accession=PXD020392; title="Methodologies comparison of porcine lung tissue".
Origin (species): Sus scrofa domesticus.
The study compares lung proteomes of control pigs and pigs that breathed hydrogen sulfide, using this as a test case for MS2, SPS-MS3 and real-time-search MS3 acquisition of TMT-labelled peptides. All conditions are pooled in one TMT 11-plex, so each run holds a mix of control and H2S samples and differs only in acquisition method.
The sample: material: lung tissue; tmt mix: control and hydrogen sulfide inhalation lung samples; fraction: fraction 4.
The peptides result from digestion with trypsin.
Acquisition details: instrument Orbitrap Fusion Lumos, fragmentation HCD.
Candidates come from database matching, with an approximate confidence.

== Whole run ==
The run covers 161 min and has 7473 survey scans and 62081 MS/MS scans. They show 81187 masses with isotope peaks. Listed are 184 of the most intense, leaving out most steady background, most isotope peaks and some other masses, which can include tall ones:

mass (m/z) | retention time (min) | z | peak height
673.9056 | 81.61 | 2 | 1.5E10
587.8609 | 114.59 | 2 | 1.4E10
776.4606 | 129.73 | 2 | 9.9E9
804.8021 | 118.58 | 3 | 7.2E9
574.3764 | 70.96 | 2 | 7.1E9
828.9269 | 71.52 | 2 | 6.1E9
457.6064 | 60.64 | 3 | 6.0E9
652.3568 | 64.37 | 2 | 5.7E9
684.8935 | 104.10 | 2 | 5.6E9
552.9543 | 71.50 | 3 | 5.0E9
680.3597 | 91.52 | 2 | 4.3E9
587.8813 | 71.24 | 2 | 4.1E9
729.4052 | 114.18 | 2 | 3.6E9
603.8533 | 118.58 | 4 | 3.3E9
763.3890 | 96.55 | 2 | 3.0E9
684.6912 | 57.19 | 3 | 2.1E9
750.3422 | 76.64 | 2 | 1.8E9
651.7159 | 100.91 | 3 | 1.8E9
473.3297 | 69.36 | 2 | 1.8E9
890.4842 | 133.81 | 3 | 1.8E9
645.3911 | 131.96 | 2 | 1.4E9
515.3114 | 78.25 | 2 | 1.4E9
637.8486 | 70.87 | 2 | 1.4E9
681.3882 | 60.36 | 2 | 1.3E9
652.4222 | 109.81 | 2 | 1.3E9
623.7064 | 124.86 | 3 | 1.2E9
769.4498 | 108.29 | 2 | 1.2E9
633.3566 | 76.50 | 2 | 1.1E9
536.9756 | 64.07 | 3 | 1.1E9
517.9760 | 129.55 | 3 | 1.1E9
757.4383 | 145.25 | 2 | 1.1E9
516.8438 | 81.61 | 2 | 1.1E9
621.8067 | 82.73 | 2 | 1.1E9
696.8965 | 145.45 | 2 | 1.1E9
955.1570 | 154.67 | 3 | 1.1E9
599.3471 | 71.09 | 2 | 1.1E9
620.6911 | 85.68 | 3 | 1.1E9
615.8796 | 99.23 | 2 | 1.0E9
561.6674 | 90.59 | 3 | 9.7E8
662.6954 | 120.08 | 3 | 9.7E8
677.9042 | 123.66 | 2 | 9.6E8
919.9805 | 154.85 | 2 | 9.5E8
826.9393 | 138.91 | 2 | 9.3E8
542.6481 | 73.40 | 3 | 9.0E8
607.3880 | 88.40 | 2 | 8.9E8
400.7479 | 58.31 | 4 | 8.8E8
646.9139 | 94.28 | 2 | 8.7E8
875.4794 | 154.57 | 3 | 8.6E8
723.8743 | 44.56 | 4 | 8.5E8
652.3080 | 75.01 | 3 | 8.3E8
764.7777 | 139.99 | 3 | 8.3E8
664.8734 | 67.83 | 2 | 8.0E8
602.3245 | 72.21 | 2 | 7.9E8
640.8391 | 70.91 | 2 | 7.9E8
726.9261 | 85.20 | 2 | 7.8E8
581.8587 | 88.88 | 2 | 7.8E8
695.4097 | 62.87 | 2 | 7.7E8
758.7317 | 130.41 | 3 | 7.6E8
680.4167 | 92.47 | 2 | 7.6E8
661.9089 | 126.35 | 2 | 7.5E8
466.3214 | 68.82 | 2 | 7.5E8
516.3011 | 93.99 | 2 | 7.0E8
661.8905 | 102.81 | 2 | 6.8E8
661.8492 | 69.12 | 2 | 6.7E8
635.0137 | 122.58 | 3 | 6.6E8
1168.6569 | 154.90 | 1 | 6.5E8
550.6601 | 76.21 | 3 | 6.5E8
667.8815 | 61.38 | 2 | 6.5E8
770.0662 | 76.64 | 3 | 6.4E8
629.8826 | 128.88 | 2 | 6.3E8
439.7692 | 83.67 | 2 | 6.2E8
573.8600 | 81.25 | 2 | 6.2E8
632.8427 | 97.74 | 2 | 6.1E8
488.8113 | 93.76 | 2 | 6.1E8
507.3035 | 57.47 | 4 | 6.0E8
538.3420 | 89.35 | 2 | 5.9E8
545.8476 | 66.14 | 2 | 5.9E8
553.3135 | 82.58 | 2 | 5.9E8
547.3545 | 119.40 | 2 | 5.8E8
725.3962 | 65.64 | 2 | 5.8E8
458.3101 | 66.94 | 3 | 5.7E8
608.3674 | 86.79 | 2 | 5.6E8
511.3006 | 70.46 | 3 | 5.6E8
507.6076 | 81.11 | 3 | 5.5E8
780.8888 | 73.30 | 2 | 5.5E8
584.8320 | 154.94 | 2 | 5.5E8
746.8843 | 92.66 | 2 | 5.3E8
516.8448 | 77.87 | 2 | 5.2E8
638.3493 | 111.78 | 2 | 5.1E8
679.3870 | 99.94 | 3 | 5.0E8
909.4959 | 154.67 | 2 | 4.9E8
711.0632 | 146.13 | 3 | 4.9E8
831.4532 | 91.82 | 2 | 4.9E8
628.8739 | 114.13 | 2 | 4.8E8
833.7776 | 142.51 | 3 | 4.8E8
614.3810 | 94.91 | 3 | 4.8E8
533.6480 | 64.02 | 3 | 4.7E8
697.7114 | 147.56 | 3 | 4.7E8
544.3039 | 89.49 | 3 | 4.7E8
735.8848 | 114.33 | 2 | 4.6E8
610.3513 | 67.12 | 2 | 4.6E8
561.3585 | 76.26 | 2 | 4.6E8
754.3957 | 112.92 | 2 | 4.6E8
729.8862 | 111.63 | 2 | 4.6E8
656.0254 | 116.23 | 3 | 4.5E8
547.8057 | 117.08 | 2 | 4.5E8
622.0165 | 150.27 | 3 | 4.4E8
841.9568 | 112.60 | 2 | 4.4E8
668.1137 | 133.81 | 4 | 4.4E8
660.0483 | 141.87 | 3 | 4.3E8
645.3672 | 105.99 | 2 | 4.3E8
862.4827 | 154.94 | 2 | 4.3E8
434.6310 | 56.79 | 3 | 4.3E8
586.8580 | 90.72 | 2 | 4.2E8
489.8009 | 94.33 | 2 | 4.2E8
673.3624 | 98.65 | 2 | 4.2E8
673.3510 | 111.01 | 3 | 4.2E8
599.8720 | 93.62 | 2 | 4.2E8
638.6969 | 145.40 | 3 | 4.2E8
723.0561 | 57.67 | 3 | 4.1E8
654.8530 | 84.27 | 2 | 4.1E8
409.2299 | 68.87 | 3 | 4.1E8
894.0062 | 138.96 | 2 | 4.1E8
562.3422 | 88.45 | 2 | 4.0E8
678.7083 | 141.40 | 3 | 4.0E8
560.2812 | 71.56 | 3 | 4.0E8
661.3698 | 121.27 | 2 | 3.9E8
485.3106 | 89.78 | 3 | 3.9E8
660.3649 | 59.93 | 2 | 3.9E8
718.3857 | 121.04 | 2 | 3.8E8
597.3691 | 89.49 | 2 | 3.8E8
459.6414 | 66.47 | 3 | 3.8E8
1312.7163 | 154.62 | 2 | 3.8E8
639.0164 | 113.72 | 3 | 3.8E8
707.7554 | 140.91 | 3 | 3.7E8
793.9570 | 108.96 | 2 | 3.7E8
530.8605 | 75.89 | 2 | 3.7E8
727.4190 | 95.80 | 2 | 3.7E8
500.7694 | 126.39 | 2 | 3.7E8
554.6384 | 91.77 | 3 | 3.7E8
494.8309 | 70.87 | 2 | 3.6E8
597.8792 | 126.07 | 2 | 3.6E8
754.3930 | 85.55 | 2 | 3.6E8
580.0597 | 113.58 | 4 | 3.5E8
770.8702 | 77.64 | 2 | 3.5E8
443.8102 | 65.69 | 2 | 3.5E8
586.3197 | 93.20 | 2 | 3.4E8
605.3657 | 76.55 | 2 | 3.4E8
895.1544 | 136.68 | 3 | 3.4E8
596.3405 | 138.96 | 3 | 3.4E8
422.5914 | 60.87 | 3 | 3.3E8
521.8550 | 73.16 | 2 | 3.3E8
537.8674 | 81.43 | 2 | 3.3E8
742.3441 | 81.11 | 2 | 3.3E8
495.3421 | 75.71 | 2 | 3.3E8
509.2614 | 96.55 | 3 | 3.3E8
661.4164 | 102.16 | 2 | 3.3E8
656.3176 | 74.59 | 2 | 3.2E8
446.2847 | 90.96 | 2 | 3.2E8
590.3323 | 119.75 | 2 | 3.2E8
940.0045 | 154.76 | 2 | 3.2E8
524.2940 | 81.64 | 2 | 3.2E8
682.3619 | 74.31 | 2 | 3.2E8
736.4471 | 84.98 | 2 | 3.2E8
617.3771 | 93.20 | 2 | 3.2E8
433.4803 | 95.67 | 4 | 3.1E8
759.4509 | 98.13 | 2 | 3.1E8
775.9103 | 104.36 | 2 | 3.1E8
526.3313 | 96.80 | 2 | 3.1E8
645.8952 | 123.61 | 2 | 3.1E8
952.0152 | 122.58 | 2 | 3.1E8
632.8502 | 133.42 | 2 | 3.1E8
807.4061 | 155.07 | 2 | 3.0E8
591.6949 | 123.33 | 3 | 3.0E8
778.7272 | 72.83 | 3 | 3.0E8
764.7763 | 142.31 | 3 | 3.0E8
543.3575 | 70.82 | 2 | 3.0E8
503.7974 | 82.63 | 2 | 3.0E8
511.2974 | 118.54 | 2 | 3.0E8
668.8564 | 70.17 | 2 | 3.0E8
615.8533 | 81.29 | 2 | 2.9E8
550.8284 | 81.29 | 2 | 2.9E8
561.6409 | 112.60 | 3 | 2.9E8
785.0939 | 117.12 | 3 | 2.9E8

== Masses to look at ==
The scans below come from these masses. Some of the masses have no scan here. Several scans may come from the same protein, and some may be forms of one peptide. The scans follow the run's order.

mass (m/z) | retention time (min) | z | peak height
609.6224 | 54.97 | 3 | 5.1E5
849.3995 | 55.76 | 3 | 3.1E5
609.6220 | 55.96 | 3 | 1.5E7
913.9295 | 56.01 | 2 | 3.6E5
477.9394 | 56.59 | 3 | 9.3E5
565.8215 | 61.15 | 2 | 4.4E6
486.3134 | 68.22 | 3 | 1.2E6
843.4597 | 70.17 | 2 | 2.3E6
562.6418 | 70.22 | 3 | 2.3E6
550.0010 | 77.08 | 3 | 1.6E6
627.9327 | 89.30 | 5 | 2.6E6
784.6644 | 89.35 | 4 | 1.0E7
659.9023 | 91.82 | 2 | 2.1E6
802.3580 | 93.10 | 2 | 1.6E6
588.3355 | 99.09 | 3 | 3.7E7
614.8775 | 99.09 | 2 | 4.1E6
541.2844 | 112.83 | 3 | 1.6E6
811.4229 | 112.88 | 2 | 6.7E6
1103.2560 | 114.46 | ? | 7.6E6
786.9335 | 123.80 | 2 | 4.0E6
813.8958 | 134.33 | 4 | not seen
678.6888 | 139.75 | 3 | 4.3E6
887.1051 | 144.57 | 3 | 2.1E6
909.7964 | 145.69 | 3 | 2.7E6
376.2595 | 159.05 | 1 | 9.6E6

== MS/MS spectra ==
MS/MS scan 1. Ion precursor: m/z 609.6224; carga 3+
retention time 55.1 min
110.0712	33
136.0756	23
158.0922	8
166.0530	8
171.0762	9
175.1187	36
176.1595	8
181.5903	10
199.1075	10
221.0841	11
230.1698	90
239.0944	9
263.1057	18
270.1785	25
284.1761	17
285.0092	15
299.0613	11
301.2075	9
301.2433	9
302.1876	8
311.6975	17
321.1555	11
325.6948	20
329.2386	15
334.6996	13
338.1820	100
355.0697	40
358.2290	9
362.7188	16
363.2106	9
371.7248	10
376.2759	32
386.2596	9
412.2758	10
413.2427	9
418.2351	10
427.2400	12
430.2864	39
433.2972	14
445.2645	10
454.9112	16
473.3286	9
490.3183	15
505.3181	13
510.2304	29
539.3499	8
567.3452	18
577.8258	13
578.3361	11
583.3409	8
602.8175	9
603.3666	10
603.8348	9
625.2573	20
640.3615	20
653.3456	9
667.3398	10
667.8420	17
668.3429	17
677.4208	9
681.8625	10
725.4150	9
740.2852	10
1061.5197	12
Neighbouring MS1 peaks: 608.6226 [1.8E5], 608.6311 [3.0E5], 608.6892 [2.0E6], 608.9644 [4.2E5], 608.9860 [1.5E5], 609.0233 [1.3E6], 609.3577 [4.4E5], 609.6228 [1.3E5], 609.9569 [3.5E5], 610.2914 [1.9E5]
Top candidate: (+229.16)-VTHTGQAYDDGDYR [99%]
Source protein: NADH dehydrogenase [ubiquinone] iron-sulfur protein 6, mitochondrial (NDUFS6, A0A4X1THU2)
Identified fragments:
338.1820 → y2
230.1698 → cleaved tag
430.2864 → b2
175.1187 → y1
110.0712 → imm H
510.2304 → y4
136.0756 → imm Y
625.2573 → y5
325.6948 → b4-H2O++
567.3452 → b3
284.1761 → b3++
329.2386 → b1
334.6996 → b4++
427.2400 → b6++
321.1555 → y2-NH3
418.2351 → b6-H2O++
740.2852 → y6
412.2758 → b2-H2O
363.2106 → b5++
725.4150 → b5
301.2433 → a1
158.0922 → y1-NH3
539.3499 → a3

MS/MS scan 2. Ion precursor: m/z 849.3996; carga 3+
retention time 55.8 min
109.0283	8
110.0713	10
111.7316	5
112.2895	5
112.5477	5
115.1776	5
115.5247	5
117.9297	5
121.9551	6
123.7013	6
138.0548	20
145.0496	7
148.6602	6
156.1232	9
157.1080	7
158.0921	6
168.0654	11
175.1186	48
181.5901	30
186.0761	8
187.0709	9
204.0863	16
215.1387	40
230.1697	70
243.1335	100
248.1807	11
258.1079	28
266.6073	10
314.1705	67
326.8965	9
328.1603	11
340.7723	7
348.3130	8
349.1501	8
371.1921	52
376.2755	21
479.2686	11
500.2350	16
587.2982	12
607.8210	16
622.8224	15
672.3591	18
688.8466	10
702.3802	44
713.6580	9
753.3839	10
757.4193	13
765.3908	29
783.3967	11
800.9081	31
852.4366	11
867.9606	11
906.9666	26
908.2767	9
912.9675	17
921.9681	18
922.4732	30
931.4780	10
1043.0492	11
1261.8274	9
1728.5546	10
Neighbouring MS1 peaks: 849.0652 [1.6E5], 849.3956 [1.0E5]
Top candidate: unidentified

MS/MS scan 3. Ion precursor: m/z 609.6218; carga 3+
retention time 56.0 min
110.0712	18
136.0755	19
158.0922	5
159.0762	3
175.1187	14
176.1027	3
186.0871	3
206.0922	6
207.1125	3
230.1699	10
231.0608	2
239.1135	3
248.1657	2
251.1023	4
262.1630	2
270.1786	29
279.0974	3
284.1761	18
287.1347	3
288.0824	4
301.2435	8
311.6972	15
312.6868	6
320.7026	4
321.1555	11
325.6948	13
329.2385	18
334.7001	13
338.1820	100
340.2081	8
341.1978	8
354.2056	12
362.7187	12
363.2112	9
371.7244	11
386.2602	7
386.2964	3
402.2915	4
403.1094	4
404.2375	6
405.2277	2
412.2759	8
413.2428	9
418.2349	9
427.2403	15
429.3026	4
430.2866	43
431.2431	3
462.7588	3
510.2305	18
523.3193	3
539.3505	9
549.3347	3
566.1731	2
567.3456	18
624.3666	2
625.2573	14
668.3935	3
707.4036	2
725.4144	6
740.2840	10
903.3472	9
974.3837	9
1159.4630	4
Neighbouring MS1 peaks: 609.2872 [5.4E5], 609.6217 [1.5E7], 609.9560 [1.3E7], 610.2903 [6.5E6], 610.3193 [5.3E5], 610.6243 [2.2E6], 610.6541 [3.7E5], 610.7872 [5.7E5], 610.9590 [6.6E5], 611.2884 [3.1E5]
The same precursor as scan 1. The peaks in common include scan 1's b5, b5++, b6++, y1, y2, y4, y5 and y6.
Top candidate: (+229.16)-VTHTGQAYDDGDYR [99%]
Source protein: NADH dehydrogenase [ubiquinone] iron-sulfur protein 6, mitochondrial (NDUFS6, A0A4X1THU2)
Identified fragments:
338.1820 → y2
430.2866 → b2
136.0755 → imm Y
510.2305 → y4
567.3456 → b3
329.2385 → b1
284.1761 → b3++
110.0712 → imm H
427.2403 → b6++
625.2573 → y5
175.1187 → y1
325.6948 → b4-H2O++
334.7001 → b4++
354.2056 → b5-H2O++
321.1555 → y2-NH3
230.1699 → cleaved tag
740.2840 → y6
418.2349 → b6-H2O++
539.3505 → a3
903.3472 → y7
974.3837 → y8
363.2112 → b5++
412.2759 → b2-H2O
301.2435 → a1
725.4144 → b5
158.0922 → y1-NH3
402.2915 → a2
1159.4630 → y10
251.1023 → int. YD-CO
403.1094 → int. DDGD
288.0824 → int. DDG
239.1135 → int. TH
186.0871 → int. GQ
668.3935 → b4
549.3347 → b3-H2O
159.0762 → int. TG
462.7588 → b7++
279.0974 → int. YD
287.1347 → int. TGQ
707.4036 → b5-H2O
231.0608 → int. DD

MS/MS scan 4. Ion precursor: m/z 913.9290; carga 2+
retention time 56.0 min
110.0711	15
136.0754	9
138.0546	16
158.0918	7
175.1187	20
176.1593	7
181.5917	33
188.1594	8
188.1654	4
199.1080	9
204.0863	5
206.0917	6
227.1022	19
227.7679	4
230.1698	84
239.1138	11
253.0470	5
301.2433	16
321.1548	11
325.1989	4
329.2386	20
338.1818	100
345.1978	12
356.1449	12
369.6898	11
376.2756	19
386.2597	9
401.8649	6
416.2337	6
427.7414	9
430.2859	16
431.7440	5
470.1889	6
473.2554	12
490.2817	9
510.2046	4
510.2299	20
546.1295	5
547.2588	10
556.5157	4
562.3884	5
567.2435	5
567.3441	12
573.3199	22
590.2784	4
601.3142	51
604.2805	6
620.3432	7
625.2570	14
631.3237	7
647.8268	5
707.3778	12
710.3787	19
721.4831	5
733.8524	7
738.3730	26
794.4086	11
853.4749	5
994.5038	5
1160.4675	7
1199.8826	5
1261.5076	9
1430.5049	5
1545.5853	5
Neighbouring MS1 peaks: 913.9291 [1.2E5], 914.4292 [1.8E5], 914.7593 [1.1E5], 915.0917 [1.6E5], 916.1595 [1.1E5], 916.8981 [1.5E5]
The same neutral mass as scan 3, in a different charge state and at about the same time. Shared peaks include scan 3's b1, b2, b3, y1, y2, y4 and y5.
Top candidate: (+229.16)-VTHTGQAYDDGDYR [99%]
Source protein: NADH dehydrogenase [ubiquinone] iron-sulfur protein 6, mitochondrial (NDUFS6, A0A4X1THU2)
Identified fragments:
338.1818 → y2
230.1698 → cleaved tag
175.1187 → y1
510.2299 → y4
329.2386 → b1
430.2859 → b2
301.2433 → a1
110.0711 → imm H
625.2570 → y5
567.3441 → b3
321.1548 → y2-NH3
136.0754 → imm Y
158.0918 → y1-NH3
853.4749 → b6

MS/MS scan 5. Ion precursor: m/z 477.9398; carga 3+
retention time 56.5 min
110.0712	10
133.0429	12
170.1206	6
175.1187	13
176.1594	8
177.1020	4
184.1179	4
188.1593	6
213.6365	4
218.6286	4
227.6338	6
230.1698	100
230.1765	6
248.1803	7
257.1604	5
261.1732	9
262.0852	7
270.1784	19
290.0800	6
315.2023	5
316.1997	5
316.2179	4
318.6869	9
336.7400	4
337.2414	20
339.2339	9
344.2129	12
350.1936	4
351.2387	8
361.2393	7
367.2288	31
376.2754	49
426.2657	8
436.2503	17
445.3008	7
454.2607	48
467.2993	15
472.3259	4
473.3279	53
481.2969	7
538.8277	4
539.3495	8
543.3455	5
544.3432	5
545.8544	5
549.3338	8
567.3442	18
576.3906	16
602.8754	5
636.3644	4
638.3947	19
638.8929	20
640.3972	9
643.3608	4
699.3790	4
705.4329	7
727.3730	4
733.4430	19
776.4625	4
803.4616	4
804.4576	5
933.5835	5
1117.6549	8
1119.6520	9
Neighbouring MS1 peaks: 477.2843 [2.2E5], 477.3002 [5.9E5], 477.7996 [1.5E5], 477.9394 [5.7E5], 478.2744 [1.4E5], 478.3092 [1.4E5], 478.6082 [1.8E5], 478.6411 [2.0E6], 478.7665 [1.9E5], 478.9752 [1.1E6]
Top candidate: (+229.16)-HSIC(+57.02)EVTK(+229.16) [99%]
Source protein: LRRCT domain-containing protein (A0A8D1YYL8)
Identified fragments:
230.1698 → cleaved tag
376.2754 → y1
454.2607 → b2
367.2288 → b1
567.3442 → b3
436.2503 → b2-H2O
576.3906 → y3
344.2129 → y4-H2O++
133.0429 → imm C(cam)
110.0712 → imm H
339.2339 → a1
549.3338 → b3-H2O
539.3495 → a3
426.2657 → a2
705.4329 → y4
227.6338 → b2++
184.1179 → b1++
727.3730 → b4
218.6286 → b2-H2O++
699.3790 → a4

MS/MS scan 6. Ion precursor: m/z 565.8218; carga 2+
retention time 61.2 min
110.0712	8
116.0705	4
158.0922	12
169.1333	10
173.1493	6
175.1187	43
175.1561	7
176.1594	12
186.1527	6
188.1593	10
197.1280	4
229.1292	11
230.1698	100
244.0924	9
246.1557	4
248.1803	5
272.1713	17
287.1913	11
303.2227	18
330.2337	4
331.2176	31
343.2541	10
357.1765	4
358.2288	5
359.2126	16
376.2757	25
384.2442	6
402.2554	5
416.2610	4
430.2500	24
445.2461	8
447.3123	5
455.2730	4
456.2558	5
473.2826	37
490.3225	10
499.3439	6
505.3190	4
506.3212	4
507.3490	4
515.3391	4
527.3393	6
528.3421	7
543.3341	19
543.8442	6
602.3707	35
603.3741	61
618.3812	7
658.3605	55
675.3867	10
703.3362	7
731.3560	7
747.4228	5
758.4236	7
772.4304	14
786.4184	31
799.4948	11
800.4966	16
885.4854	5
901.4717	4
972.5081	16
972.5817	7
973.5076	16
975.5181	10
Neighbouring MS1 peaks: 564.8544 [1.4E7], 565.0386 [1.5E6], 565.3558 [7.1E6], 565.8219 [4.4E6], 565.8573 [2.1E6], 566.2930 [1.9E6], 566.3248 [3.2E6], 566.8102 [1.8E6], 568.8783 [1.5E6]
Top candidate: (+229.16)-EAIDQVAR [99%]
Source protein: Protein SCO1 homolog, mitochondrial (SCO1, A0A8D1S3Y2)
Identified fragments:
230.1698 → cleaved tag
658.3605 → b4
175.1187 → y1
473.2826 → y4
331.2176 → a1
786.4184 → b5
430.2500 → b2
543.3341 → b3
359.2126 → b1
772.4304 → y7
158.0922 → y1-NH3
229.1292 → y2-NH3
758.4236 → a5
456.2558 → y4-NH3
402.2554 → a2
885.4854 → b6
246.1557 → y2
515.3391 → a3
455.2730 → y4-H2O
357.1765 → int. IDQ

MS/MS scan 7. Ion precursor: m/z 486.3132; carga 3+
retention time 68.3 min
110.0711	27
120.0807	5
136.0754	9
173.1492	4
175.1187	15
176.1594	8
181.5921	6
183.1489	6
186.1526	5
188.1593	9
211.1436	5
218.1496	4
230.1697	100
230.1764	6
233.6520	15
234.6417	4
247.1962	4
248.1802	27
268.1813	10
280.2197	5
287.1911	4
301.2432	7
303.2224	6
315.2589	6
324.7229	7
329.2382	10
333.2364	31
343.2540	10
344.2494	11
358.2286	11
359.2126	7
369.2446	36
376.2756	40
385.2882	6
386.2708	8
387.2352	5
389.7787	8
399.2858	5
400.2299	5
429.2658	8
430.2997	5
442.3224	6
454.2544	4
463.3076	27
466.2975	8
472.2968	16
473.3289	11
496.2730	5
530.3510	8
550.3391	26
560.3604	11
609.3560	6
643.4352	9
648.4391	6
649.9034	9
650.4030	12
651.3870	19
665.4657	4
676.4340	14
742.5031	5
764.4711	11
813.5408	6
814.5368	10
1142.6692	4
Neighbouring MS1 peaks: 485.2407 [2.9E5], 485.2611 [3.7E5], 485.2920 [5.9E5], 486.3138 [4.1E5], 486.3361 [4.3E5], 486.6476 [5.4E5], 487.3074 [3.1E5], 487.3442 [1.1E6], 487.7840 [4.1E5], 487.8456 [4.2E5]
Top candidate: (+229.16)-RPPILTSSK(+229.16) [99%]
Source protein: Solute carrier family 25 member 51 (SLC25A51, A0A8D0ULR6)
Identified fragments:
230.1697 → cleaved tag
376.2756 → y1
463.3076 → y2
550.3391 → y3
651.3870 → y4
233.6520 → b2-NH3++
676.4340 → b4-NH3
764.4711 → y5
386.2708 → b1
466.2975 → b2-NH3
609.3560 → int. PPILTS

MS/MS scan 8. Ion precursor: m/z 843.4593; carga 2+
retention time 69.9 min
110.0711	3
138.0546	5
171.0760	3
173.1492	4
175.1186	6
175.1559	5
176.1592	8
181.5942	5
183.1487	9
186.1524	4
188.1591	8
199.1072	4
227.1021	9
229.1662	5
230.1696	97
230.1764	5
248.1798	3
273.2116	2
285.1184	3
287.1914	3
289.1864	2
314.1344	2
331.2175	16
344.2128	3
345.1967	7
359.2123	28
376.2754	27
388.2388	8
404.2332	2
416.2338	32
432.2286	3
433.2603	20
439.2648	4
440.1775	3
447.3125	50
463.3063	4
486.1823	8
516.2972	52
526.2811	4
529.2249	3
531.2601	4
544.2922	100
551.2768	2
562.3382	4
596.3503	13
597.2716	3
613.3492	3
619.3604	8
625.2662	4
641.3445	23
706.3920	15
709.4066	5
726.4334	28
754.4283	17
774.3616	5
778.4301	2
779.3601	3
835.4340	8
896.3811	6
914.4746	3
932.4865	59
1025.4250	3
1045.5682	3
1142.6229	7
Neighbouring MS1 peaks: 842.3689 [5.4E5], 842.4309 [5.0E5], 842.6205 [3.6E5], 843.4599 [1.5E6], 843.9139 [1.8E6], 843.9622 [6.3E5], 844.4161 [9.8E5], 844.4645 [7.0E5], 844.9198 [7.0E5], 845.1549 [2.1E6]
Top candidate: (+229.16)-EGQPIPESGDAK(+229.16) [99%]
Source protein: Signal-induced proliferation-associated protein 1 (SIPA1, A0A8D1FQX2)
Identified fragments:
544.2922 → b3
230.1696 → cleaved tag
932.4865 → y7
516.2972 → a3
447.3125 → y2
416.2338 → b2
726.4334 → a5
359.2123 → b1
376.2754 → y1
641.3445 → b4
754.4283 → b5
331.2175 → a1
706.3920 → y5
227.1021 → int. PE
486.1823 → int. PESGD
388.2388 → a2
619.3604 → y4
835.4340 → y6
1142.6229 → y9
199.1072 → int. PE-CO
562.3382 → y3
526.2811 → b3-H2O
914.4746 → y7-H2O
1045.5682 → y8
613.3492 → a4
314.1344 → int. PES

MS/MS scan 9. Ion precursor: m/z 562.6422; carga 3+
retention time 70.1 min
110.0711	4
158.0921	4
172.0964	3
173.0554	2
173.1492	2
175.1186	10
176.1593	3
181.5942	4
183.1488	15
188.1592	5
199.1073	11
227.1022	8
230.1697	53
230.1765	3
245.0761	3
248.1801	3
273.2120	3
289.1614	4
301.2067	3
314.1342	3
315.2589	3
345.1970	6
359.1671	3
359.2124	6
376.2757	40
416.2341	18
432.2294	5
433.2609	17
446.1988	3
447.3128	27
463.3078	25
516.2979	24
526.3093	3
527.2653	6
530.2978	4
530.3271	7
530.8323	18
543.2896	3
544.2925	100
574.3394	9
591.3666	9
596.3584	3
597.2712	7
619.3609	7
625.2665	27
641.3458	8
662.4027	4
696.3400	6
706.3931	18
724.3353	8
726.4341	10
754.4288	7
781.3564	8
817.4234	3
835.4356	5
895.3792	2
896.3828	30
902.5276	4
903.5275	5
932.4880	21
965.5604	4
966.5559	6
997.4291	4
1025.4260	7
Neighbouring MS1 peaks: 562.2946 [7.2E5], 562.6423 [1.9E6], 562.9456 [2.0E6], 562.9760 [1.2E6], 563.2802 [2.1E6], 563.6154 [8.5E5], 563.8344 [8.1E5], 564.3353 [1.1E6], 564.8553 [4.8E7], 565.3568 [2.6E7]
Same neutral mass as scan 8, in a different charge state and at about the same time. The peaks in common include scan 8's b4, b5, y1, y2, y4, y5, y6 and y7.
Top candidate: (+229.16)-EGQPIPESGDAK(+229.16) [99%]
Source protein: Signal-induced proliferation-associated protein 1 (SIPA1, A0A8D1FQX2)
Identified fragments:
544.2925 → b3
230.1697 → cleaved tag
376.2757 → y1
447.3128 → y2
516.2979 → a3
932.4880 → y7
706.3931 → y5
416.2341 → b2
199.1073 → int. PE-CO
726.4341 → a5
641.3458 → b4
227.1022 → int. PE
754.4288 → b5
619.3609 → y4
527.2653 → b3-NH3
359.2124 → b1
835.4356 → y6
817.4234 → y6-H2O
314.1342 → int. PES
173.0554 → int. GD

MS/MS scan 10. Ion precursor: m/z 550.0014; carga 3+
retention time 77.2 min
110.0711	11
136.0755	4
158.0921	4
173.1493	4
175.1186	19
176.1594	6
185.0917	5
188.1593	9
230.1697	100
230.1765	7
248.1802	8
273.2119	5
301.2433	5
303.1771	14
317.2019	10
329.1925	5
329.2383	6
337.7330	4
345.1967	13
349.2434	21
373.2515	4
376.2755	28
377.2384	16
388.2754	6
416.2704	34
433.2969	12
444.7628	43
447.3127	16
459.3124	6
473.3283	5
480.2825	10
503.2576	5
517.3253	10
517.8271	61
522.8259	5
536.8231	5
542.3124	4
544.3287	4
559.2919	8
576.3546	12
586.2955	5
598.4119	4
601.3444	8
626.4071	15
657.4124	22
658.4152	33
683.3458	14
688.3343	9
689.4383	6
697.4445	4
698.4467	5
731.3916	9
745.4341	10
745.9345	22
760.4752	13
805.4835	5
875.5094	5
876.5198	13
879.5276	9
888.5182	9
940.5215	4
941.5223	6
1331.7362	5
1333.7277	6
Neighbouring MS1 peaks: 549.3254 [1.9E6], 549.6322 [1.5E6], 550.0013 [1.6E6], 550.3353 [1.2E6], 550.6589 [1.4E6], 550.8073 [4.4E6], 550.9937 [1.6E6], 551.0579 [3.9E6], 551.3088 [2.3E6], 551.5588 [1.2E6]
Top candidate: (+229.16)-DK(+229.16)ADALEAK(+229.16) [99%]
Source protein: Bromodomain adjacent to zinc finger domain protein 1A (BAZ1A, A0A4X1T7N5)
Identified fragments:
230.1697 → cleaved tag
444.7628 → b4++
376.2755 → y1
447.3127 → y2
760.4752 → y5
345.1967 → b1
576.3546 → y3
317.2019 → a1
480.2825 → b5++
888.5182 → b4
601.3444 → b7++
689.4383 → y4
536.8231 → b6++
875.5094 → y6
544.3287 → precursor-NH3+++

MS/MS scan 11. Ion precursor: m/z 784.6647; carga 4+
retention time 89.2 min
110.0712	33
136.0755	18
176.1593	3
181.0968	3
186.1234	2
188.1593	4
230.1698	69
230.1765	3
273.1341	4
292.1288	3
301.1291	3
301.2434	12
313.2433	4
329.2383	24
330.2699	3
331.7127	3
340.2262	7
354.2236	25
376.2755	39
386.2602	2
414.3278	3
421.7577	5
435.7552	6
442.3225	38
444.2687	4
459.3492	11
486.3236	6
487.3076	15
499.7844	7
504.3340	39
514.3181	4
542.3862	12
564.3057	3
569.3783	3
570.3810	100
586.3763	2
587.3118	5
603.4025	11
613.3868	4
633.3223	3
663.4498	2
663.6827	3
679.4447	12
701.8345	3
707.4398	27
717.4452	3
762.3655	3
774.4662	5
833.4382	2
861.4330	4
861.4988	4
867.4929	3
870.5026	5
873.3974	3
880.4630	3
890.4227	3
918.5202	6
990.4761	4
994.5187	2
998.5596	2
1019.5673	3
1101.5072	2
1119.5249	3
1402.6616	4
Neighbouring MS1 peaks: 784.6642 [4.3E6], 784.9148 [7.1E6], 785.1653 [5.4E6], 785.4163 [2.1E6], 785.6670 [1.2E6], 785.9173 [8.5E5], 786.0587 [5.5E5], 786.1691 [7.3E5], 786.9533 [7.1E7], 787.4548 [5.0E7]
Top candidate: (+229.16)-VLQHYQEC(+57.02)DK(+229.16)VEETGSGNVQK(+229.16) [99%]
Source protein: Mitochondrial carrier homolog 2 (A0A480ND03)
Identified fragments:
570.3810 → b3
230.1698 → cleaved tag
504.3340 → y2
376.2755 → y1
442.3225 → b2
110.0712 → imm H
707.4398 → b4
354.2236 → b4++
329.2383 → b1
136.0755 → imm Y
487.3076 → y2-NH3
301.2434 → a1
679.4447 → a4
542.3862 → a3
603.4025 → y3
499.7844 → b6++
486.3236 → y2-H2O
918.5202 → y7
435.7552 → b5++
870.5026 → b5
774.4662 → y5
587.3118 → b10+++
273.1341 → int. HY-CO
1402.6616 → b9
861.4988 → y6
762.3655 → int. EC(+57.02)DK(+229.16)
301.1291 → int. HY
414.3278 → a2
1019.5673 → y8
564.3057 → b7++
292.1288 → int. YQ
867.4929 → y12++
880.4630 → b10++
701.8345 → b9++
633.3223 → int. C(+57.02)DK(+229.16)
717.4452 → y4
994.5187 → b12++
998.5596 → b6
586.3763 → y3-NH3

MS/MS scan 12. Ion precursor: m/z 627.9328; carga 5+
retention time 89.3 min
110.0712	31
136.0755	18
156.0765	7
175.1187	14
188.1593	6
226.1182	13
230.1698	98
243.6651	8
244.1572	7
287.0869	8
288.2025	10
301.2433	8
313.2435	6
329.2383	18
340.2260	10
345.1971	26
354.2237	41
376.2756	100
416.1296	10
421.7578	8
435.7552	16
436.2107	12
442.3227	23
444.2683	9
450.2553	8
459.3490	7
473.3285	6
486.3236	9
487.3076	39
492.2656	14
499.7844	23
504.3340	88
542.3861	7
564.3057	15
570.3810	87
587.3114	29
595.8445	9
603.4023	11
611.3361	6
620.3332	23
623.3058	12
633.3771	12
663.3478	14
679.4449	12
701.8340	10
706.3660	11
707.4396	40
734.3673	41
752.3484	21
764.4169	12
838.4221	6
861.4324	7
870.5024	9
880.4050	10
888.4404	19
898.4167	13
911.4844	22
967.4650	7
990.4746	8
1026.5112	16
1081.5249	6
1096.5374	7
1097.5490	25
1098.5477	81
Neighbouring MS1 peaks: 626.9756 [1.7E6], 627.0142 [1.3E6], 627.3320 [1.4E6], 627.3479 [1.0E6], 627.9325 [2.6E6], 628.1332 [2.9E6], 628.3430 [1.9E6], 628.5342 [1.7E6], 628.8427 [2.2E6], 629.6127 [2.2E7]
The same neutral mass as scan 11, at another charge and at about the same time. The peaks in common include that scan's b5++, b6++, b7++, b9++, b10+++, y1, y2 and y3.
Top candidate: (+229.16)-VLQHYQEC(+57.02)DK(+229.16)VEETGSGNVQK(+229.16) [99%]
Source protein: Mitochondrial carrier homolog 2 (A0A480ND03)
Identified fragments:
376.2756 → y1
230.1698 → cleaved tag
504.3340 → y2
570.3810 → b3
354.2237 → b4++
707.4396 → b4
487.3076 → y2-NH3
110.0712 → imm H
587.3114 → b10+++
442.3227 → b2
620.3332 → b11+++
499.7844 → b6++
329.2383 → b1
136.0755 → imm Y
435.7552 → b5++
564.3057 → b7++
663.3478 → b12+++
679.4449 → a4
706.3660 → b13+++
603.4023 → y3
701.8340 → b9++
486.3236 → y2-H2O
870.5024 → b5
301.2433 → a1
542.3861 → a3
244.1572 → y2-NH3++

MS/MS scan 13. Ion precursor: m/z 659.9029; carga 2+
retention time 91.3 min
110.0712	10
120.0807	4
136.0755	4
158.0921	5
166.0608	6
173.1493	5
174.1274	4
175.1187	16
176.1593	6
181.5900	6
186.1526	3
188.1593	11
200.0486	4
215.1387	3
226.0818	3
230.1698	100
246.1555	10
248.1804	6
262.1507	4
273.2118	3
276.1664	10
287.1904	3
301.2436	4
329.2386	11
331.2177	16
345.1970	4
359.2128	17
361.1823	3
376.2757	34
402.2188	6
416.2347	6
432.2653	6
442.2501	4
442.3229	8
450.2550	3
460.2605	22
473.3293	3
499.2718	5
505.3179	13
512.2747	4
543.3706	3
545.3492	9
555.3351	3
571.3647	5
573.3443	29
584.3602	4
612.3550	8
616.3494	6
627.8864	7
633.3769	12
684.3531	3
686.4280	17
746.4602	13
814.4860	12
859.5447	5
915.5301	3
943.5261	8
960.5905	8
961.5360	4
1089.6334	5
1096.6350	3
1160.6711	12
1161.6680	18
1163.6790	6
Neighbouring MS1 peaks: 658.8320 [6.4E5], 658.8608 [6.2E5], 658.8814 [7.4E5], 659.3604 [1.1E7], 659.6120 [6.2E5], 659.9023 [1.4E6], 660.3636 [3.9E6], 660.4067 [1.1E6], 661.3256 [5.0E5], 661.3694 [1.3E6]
Top candidate: (+229.16)-ETLLQEK(+229.16) [99%]
Source protein: Bromodomain adjacent to zinc finger domain protein 1A (BAZ1A, A0A4X1T7N5)
Identified fragments:
230.1698 → cleaved tag
376.2757 → y1
573.3443 → b3
460.2605 → b2
686.4280 → b4
359.2128 → b1
331.2177 → a1
505.3179 → y2
746.4602 → y4
633.3769 → y3
814.4860 → b5
545.3492 → a3
960.5905 → y6
943.5261 → b6
616.3494 → y3-NH3
432.2653 → a2
859.5447 → y5
442.2501 → b2-H2O
555.3351 → b3-H2O
915.5301 → a6

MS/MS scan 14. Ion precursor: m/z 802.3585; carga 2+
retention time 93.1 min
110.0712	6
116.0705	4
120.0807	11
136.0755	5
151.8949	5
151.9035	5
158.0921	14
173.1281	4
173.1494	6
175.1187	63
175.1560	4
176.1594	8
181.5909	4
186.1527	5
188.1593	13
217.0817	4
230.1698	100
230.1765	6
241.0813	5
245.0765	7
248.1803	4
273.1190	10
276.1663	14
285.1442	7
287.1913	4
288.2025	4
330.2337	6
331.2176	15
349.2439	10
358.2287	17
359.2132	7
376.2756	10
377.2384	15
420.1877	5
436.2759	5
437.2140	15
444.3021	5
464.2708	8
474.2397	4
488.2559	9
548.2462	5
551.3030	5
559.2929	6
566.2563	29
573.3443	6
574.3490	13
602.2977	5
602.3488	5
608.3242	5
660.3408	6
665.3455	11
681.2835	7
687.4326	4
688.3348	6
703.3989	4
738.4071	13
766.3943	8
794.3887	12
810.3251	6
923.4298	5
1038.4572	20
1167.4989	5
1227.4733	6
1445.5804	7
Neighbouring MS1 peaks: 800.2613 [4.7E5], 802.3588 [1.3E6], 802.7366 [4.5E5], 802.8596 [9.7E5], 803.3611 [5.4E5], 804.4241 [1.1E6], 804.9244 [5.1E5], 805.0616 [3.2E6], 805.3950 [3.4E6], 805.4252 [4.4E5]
Top candidate: (+229.16)-FSSGGEEDEFDR [99%]
Source protein: Actin binding LIM protein family member 3 (A0A4X1T3S5)
Identified fragments:
230.1698 → cleaved tag
175.1187 → y1
566.2563 → y4
1038.4572 → b8
437.2140 → y3
377.2384 → b1
158.0921 → y1-NH3
794.3887 → b6
120.0807 → imm F
665.3455 → b5
273.1190 → y2-NH3
349.2439 → a1
464.2708 → b2
766.3943 → a6
245.0765 → int. ED
681.2835 → y5
1227.4733 → y11
810.3251 → y6
608.3242 → b4
1167.4989 → b9
548.2462 → y4-H2O
551.3030 → b3
436.2759 → a2
420.1877 → y3-NH3
923.4298 → b7
217.0817 → int. ED-CO

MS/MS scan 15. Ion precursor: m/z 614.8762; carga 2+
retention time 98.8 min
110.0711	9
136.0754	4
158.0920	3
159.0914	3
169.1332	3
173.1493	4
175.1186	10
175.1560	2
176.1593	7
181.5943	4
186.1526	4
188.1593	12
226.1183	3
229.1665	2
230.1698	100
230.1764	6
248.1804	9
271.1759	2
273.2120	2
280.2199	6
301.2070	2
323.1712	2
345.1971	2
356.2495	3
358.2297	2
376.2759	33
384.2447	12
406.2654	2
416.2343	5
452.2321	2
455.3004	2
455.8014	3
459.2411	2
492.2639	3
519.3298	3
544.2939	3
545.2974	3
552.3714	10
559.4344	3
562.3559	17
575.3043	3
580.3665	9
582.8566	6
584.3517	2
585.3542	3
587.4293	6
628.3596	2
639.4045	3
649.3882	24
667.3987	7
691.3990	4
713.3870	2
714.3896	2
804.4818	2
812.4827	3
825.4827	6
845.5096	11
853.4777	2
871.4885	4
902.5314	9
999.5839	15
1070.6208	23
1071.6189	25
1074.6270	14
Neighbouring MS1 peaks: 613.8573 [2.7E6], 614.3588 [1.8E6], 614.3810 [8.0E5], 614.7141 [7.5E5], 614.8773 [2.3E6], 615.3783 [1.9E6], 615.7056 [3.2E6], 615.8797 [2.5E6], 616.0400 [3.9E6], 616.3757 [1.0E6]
Top candidate: (+229.16)-PGPVSWK(+229.16) [95%]
Source protein: Protein SCO1 homolog, mitochondrial (SCO1, A0A8D1S3Y2)
Identified fragments:
230.1698 → cleaved tag
376.2759 → y1
649.3882 → y3
562.3559 → y2
384.2447 → b2
845.5096 → y5
552.3714 → a4
580.3665 → b4
902.5314 → y6
667.3987 → b5
825.4827 → a6
356.2495 → a2
639.4045 → a5
159.0914 → imm W
853.4777 → b6

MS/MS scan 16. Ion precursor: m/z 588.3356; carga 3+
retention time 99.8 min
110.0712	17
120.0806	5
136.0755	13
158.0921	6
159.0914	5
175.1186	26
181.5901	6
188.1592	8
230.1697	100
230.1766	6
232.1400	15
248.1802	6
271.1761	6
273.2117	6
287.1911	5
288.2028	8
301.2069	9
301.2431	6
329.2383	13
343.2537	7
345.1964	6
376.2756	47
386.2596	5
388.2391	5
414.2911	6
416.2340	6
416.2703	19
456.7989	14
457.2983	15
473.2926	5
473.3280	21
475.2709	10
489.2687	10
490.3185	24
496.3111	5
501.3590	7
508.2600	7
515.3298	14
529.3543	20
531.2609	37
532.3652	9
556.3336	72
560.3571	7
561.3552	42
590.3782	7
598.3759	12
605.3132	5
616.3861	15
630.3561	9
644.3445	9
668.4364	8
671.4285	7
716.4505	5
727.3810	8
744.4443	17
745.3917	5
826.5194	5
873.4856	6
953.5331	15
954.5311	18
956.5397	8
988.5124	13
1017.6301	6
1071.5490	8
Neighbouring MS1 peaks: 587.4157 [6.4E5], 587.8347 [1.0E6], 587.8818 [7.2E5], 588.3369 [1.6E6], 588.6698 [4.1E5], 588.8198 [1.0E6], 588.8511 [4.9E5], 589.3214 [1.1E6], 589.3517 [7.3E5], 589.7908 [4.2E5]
Top candidate: (+229.16)-VSISQEDTIANK(+229.16) [99%]
Source protein: Bromodomain adjacent to zinc finger domain protein 1A (BAZ1A, A0A4X1T7N5)
Identified fragments:
230.1697 → cleaved tag
376.2756 → y1
561.3552 → y3
490.3185 → y2
529.3543 → b3
416.2703 → b2
744.4443 → b5
616.3861 → b4
988.5124 → b7
329.2383 → b1
598.3759 → b4-H2O
1071.5490 → b8-H2O
501.3590 → a3
873.4856 → b6
301.2431 → a1
473.2926 → y2-NH3
716.4505 → a5

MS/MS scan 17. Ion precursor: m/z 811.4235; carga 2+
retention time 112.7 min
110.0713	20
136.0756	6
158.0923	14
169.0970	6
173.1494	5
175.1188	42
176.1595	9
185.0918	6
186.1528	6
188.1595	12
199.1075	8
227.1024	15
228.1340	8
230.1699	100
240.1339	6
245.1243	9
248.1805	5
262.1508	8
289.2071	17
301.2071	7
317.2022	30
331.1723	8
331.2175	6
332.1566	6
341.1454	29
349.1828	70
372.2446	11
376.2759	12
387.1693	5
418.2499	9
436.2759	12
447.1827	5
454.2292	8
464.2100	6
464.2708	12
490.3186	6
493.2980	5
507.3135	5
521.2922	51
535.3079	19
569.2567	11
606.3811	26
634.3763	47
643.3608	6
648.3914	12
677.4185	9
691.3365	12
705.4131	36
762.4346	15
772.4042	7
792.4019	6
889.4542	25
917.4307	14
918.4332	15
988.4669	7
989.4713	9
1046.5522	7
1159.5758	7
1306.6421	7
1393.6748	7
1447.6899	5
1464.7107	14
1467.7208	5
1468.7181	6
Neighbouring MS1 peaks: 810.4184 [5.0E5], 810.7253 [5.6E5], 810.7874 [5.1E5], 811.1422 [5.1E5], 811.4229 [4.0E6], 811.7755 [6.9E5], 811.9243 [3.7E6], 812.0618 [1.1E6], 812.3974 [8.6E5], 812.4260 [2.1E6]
Top candidate: (+229.16)-SFGLAPENLDSSR [99%]
Source protein: LRRCT domain-containing protein (A0A8D1YYL8)
Identified fragments:
230.1699 → cleaved tag
349.1828 → y3
521.2922 → b3
634.3763 → b4
175.1188 → y1
705.4131 → b5
317.2022 → b1
341.1454 → int. PEN
606.3811 → a4
289.2071 → a1
227.1024 → int. PE
918.4332 → y8 M+1
158.0923 → y1-NH3
917.4307 → y8
436.2759 → a2
464.2708 → b2
691.3365 → y6
569.2567 → int. PENLD
989.4713 → y9 M+1
245.1243 → y2-NH3
677.4185 → a5
331.1723 → y3-H2O
228.1340 → int. NL
454.2292 → int. PENL
199.1075 → int. PE-CO
262.1508 → y2
988.4669 → y9
464.2100 → y4
332.1566 → y3-NH3
169.0970 → int. AP
447.1827 → y4-NH3
493.2980 → a3
Probably mixed in: (+229.16)-AAYLNMSEDPSHPSMALNTR (3+), giving b2 372.2446, b3 535.3079, b4 648.3914, b5 762.4346, y7 792.4019, y8 889.4542

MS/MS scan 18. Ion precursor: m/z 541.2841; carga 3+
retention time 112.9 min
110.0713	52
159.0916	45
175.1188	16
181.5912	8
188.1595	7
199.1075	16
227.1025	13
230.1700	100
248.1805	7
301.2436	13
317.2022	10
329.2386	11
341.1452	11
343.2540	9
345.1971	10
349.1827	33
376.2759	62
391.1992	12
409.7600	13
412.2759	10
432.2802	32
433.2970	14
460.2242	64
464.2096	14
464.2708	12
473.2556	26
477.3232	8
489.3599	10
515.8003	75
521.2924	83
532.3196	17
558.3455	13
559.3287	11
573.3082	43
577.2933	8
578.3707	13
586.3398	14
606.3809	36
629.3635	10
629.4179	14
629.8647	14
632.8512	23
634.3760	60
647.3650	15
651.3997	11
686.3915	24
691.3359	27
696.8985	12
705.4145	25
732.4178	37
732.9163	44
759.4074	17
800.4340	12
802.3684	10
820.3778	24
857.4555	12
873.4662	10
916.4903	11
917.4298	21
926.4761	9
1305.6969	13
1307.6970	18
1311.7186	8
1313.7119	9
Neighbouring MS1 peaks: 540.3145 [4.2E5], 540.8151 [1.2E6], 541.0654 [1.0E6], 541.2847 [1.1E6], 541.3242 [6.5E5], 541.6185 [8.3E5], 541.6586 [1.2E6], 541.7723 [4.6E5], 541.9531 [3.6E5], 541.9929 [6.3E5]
Same neutral mass as scan 17, at another charge and at about the same time. The peaks in common include scan 17's b3, b4, b5, y1, y3, y4, y6 and y8.
Top candidate: (+229.16)-SFGLAPENLDSSR [99%]
Source protein: LRRCT domain-containing protein (A0A8D1YYL8)
Identified fragments:
230.1700 → cleaved tag
521.2924 → b3
634.3760 → b4
606.3809 → a4
349.1827 → y3
691.3359 → y6
705.4145 → b5
820.3778 → y7
917.4298 → y8
175.1188 → y1
464.2096 → y4
464.2708 → b2
341.1452 → int. PEN
317.2022 → b1
802.3684 → y7-H2O
577.2933 → y5

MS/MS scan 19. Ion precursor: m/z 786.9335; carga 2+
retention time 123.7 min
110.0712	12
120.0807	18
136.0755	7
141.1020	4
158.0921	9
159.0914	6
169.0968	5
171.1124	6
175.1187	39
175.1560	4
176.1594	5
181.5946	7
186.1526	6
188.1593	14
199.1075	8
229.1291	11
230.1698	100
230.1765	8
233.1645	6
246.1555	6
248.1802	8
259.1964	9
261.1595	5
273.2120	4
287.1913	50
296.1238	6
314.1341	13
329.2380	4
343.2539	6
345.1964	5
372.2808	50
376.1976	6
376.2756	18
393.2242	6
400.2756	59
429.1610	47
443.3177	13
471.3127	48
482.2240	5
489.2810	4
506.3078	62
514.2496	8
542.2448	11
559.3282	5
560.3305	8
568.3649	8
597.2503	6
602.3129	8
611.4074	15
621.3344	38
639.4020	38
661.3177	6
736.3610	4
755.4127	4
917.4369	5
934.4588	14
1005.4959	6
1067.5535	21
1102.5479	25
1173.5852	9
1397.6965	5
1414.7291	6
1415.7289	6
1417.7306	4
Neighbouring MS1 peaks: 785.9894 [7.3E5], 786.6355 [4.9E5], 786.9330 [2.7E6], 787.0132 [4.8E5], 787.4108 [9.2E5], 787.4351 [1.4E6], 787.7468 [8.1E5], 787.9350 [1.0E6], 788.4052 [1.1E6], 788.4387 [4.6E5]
Top candidate: (+229.16)-GLAPAPTDDLFAR [99%]
Source protein: Signal-induced proliferation-associated protein 1 (SIPA1, A0A8D1FQX2)
Identified fragments:
230.1698 → cleaved tag
506.3078 → y4
400.2756 → b2
287.1913 → b1
372.2808 → a2
471.3127 → b3
429.1610 → int. PTDD
175.1187 → y1
621.3344 → y5
639.4020 → b5
1102.5479 → y10
1067.5535 → b9
120.0807 → imm F
611.4074 → a5
934.4588 → y8
443.3177 → a3
314.1341 → int. PTD
229.1291 → y2-NH3
542.2448 → int. PTDDL
158.0921 → y1-NH3
259.1964 → a1
1173.5852 → y11
199.1075 → int. PT
568.3649 → b4
393.2242 → y3
376.1976 → y3-NH3
296.1238 → int. PTD-H2O
171.1124 → int. PT-CO
1005.4959 → y9
233.1645 → int. LF-CO
246.1555 → y2
597.2503 → int. PAPTDD
169.0968 → int. AP
482.2240 → int. PAPTD
261.1595 → int. LF
917.4369 → y8-NH3
736.3610 → y6
141.1020 → int. AP-CO
489.2810 → y4-NH3

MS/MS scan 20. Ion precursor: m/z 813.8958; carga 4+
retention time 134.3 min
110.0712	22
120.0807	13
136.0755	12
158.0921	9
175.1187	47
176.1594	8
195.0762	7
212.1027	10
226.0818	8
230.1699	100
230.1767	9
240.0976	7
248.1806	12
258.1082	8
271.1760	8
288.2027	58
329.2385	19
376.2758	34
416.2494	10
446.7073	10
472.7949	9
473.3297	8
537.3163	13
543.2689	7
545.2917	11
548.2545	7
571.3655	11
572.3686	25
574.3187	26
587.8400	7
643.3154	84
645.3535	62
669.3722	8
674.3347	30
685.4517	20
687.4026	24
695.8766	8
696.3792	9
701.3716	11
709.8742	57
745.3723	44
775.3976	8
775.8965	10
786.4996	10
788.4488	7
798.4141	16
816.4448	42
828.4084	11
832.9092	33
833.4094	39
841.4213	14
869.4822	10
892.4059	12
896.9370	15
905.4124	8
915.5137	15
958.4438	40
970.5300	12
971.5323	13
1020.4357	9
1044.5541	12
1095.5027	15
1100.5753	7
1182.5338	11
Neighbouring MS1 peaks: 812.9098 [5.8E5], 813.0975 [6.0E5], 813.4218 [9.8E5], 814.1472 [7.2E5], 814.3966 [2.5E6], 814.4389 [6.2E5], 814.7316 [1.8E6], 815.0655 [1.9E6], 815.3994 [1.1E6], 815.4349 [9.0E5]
Top candidate: (+229.16)-K(+229.16)EVEETDEMDQVELVDFDPNQER [99%]
Source protein: DnaJ homolog subfamily A member 1 (DNAJA1, F1SE73)
Identified fragments:
230.1699 → cleaved tag
643.3154 → y5
645.3535 → b7++
709.8742 → b8++
175.1187 → y1
833.4094 → b10++ M+1
832.9092 → b10++
896.9370 → b11++
120.0807 → imm F
537.3163 → b5++
775.8965 → b9++ M+1
1020.4357 → y8
472.7949 → b4++
158.0921 → y1-NH3
775.3976 → b9++
905.4124 → y7
587.8400 → b6++
Probably mixed in: (+229.16)-WGTIEVENTSHC(+57.02)EFAYLR (3+), giving y2 288.2027, b3 574.3187, y5 669.3722, b4 687.4026, y6 798.4141, b5 816.4448, b6 915.5137, y7 958.4438, b7 1044.5541, y8 1095.5027, y9 1182.5338

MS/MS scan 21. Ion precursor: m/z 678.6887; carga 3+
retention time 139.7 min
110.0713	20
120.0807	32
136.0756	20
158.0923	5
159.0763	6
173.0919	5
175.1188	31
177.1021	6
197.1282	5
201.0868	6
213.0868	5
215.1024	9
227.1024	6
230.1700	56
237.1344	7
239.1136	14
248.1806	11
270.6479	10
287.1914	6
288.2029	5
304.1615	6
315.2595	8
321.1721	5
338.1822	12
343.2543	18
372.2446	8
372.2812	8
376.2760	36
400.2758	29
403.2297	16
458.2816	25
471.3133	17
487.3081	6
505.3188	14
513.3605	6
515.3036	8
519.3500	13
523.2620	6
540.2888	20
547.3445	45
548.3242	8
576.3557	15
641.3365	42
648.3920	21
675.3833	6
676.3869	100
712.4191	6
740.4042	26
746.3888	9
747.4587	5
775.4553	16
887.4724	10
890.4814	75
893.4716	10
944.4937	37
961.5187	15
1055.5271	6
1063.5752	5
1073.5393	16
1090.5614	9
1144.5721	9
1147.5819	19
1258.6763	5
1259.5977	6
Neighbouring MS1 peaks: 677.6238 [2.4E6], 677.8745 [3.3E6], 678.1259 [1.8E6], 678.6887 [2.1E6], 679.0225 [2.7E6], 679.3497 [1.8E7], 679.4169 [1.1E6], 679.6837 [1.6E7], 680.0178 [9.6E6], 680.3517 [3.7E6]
Top candidate: (+229.16)-LGFEVDAEGFVTHVER [99%]
Source protein: Signal-induced proliferation-associated protein 1 (SIPA1, A0A8D1FQX2)
Identified fragments:
676.3869 → b4
890.4814 → b6
230.1700 → cleaved tag
547.3445 → b3
641.3365 → y5
944.4937 → y8
120.0807 → imm F
175.1188 → y1
400.2758 → b2
740.4042 → y6
648.3920 → a4
110.0713 → imm H
540.2888 → y4
1147.5819 → b9
343.2543 → b1
775.4553 → b5
403.2297 → y3
1073.5393 → y9
961.5187 → b7
239.1136 → int. TH
519.3500 → a3
338.1822 → int. VTH
887.4724 → y7
270.6479 → y4++
1144.5721 → y10
1090.5614 → b8
215.1024 → int. VD
372.2812 → a2
315.2595 → a1
237.1344 → int. HV
201.0868 → int. AE
1055.5271 → y9-H2O
523.2620 → y4-NH3
1259.5977 → y11
304.1615 → y2
747.4587 → a5
321.1721 → y5++
173.0919 → int. AE-CO
158.0923 → y1-NH3
Probably mixed in: (+229.16)-AAVPSGASTGIYEALELR (3+), giving y2 288.2029, b2 372.2446, b3 471.3133, b6 712.4191, y7 893.4716, y9 1063.5752

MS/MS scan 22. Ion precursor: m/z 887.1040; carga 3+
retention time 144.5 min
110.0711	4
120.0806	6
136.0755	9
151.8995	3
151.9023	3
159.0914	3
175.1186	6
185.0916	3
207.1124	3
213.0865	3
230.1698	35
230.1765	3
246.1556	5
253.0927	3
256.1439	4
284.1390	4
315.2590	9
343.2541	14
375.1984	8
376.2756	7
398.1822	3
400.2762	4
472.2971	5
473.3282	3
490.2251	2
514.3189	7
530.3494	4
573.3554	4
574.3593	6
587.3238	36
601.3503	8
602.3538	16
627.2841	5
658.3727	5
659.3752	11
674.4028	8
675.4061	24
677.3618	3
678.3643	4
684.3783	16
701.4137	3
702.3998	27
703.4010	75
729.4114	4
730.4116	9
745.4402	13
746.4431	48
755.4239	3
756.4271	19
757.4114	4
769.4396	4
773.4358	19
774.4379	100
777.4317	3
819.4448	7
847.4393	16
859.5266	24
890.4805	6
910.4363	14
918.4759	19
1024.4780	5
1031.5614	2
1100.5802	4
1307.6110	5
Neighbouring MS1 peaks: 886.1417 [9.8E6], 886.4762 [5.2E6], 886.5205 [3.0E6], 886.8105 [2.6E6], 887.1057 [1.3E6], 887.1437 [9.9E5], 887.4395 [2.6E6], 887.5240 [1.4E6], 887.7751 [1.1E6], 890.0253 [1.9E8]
Top candidate: (+229.16)-IEDPYAISFSPWNPSVHDEAR [99%]
Source protein: AKT-interacting protein (AKTIP, A0A8D1C920)
Identified fragments:
587.3238 → b3
230.1698 → cleaved tag
918.4759 → b6
847.4393 → b5
684.3783 → b4
343.2541 → b1
910.4363 → y8
315.2590 → a1
136.0755 → imm Y
375.1984 → y3
819.4448 → a5
120.0806 → imm F
175.1186 → y1
890.4805 → a6
472.2971 → b2
246.1556 → y2
1024.4780 → y9
1307.6110 → y11
627.2841 → y5
110.0711 → imm H
1100.5802 → b8-H2O
159.0914 → imm W
398.1822 → int. PWN
490.2251 → y4
1031.5614 → b7

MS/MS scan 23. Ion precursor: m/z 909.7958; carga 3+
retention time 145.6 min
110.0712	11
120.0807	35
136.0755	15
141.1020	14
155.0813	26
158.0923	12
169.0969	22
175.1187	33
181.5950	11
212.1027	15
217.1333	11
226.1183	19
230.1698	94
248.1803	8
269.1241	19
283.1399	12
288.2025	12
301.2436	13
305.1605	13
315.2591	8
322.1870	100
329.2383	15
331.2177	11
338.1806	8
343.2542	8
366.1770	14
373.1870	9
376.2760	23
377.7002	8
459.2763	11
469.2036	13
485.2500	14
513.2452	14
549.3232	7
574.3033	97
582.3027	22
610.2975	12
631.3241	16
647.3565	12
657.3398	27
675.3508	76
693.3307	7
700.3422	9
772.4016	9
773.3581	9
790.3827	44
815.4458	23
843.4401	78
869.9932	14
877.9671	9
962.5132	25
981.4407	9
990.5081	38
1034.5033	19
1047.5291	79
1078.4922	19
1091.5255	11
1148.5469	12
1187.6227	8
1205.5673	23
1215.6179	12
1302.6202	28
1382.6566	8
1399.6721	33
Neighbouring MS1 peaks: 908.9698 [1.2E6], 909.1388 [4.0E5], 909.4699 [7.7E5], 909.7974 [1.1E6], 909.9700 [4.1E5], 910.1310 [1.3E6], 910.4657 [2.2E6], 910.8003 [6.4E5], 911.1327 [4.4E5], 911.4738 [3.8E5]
Top candidate: (+229.16)-TQDTPAFGPALPPGGGPFPANADFR [99%]
Source protein: Signal-induced proliferation-associated protein 1 (SIPA1, A0A8D1FQX2)
Identified fragments:
322.1870 → y2
574.3033 → b3
230.1698 → cleaved tag
1047.5291 → b8
843.4401 → b6
675.3508 → b4
790.3827 → y7
990.5081 → b7
120.0807 → imm F
1399.6721 → y14
175.1187 → y1
1302.6202 → y13
657.3398 → b4-H2O
155.0813 → int. GP
962.5132 → a7
815.4458 → a6
1205.5673 → y12
169.0969 → int. PA
226.1183 → int. GPA
269.1241 → int. PGGG
1034.5033 → y9
212.1027 → int. PGG
513.2452 → int. PGGGPF
141.1020 → int. PA-CO
366.1770 → int. PPGGG
469.2036 → int. PANAD
305.1605 → y2-NH3
1215.6179 → b10
647.3565 → a4
1148.5469 → y11
283.1399 → int. PAN
158.0923 → y1-NH3
331.2177 → b1
1091.5255 → y10
459.2763 → b2
773.3581 → y7-NH3
700.3422 → y14++
772.4016 → b5
373.1870 → int. PAFG
1187.6227 → a10
1382.6566 → y14-NH3
693.3307 → y6

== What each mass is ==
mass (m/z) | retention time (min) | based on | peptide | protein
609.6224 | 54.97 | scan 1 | (+229.16)-VTHTGQAYDDGDYR | NDUFS6
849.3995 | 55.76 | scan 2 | unlabelled | -
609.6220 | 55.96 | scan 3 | (+229.16)-VTHTGQAYDDGDYR | NDUFS6
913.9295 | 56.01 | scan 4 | (+229.16)-VTHTGQAYDDGDYR | NDUFS6
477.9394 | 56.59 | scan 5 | (+229.16)-HSIC(+57.02)EVTK(+229.16) | LRRCT domain-containing protein (A0A8D1YYL8)
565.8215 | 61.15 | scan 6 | (+229.16)-EAIDQVAR | SCO1
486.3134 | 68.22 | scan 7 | (+229.16)-RPPILTSSK(+229.16) | SLC25A51
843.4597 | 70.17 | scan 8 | (+229.16)-EGQPIPESGDAK(+229.16) | SIPA1
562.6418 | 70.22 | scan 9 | (+229.16)-EGQPIPESGDAK(+229.16) | SIPA1
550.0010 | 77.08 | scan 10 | (+229.16)-DK(+229.16)ADALEAK(+229.16) | BAZ1A
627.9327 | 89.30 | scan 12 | (+229.16)-VLQHYQEC(+57.02)DK(+229.16)VEETGSGNVQK(+229.16) | Mitochondrial carrier homolog 2 (A0A480ND03)
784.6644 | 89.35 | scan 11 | (+229.16)-VLQHYQEC(+57.02)DK(+229.16)VEETGSGNVQK(+229.16) | Mitochondrial carrier homolog 2 (A0A480ND03)
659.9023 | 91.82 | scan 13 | (+229.16)-ETLLQEK(+229.16) | BAZ1A
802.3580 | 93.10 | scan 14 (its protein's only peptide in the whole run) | (+229.16)-FSSGGEEDEFDR | Actin binding LIM protein family member 3 (A0A4X1T3S5) (rests on one peptide)
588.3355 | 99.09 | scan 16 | (+229.16)-VSISQEDTIANK(+229.16) | BAZ1A
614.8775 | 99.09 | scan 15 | (+229.16)-PGPVSWK(+229.16) | SCO1
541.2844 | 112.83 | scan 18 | (+229.16)-SFGLAPENLDSSR | LRRCT domain-containing protein (A0A8D1YYL8)
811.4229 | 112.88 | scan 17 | (+229.16)-SFGLAPENLDSSR | LRRCT domain-containing protein (A0A8D1YYL8)
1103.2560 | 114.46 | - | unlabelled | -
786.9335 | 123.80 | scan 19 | (+229.16)-GLAPAPTDDLFAR | SIPA1
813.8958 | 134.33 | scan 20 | (+229.16)-K(+229.16)EVEETDEMDQVELVDFDPNQER | DNAJA1
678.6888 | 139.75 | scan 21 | (+229.16)-LGFEVDAEGFVTHVER | SIPA1
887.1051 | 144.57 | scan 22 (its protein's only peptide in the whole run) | (+229.16)-IEDPYAISFSPWNPSVHDEAR | AKTIP (rests on one peptide)
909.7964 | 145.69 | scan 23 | (+229.16)-TQDTPAFGPALPPGGGPFPANADFR | SIPA1
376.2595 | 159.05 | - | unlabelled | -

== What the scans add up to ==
- Scans 5, 17 and 18: 2 peptides of LRRCT domain-containing protein (A0A8D1YYL8). These scans cover residues 17-24 and 502-514 of its 641 residues.
- Scans 6 and 15: 2 peptides of Protein SCO1 homolog, mitochondrial (SCO1, A0A8D1S3Y2). These scans cover residues 94-100 and 236-243 of its 343 residues.
- Scans 8, 9, 19, 21 and 23: 4 peptides of Signal-induced proliferation-associated protein 1 (SIPA1, A0A8D1FQX2). These scans cover residues 16-28, 482-506, 700-715 and 951-962 of its 1044 residues.
- Scans 10, 13 and 16: 3 peptides of Bromodomain adjacent to zinc finger domain protein 1A (BAZ1A, A0A4X1T7N5). These scans cover residues 283-294, 330-338 and 920-926 of its 1557 residues.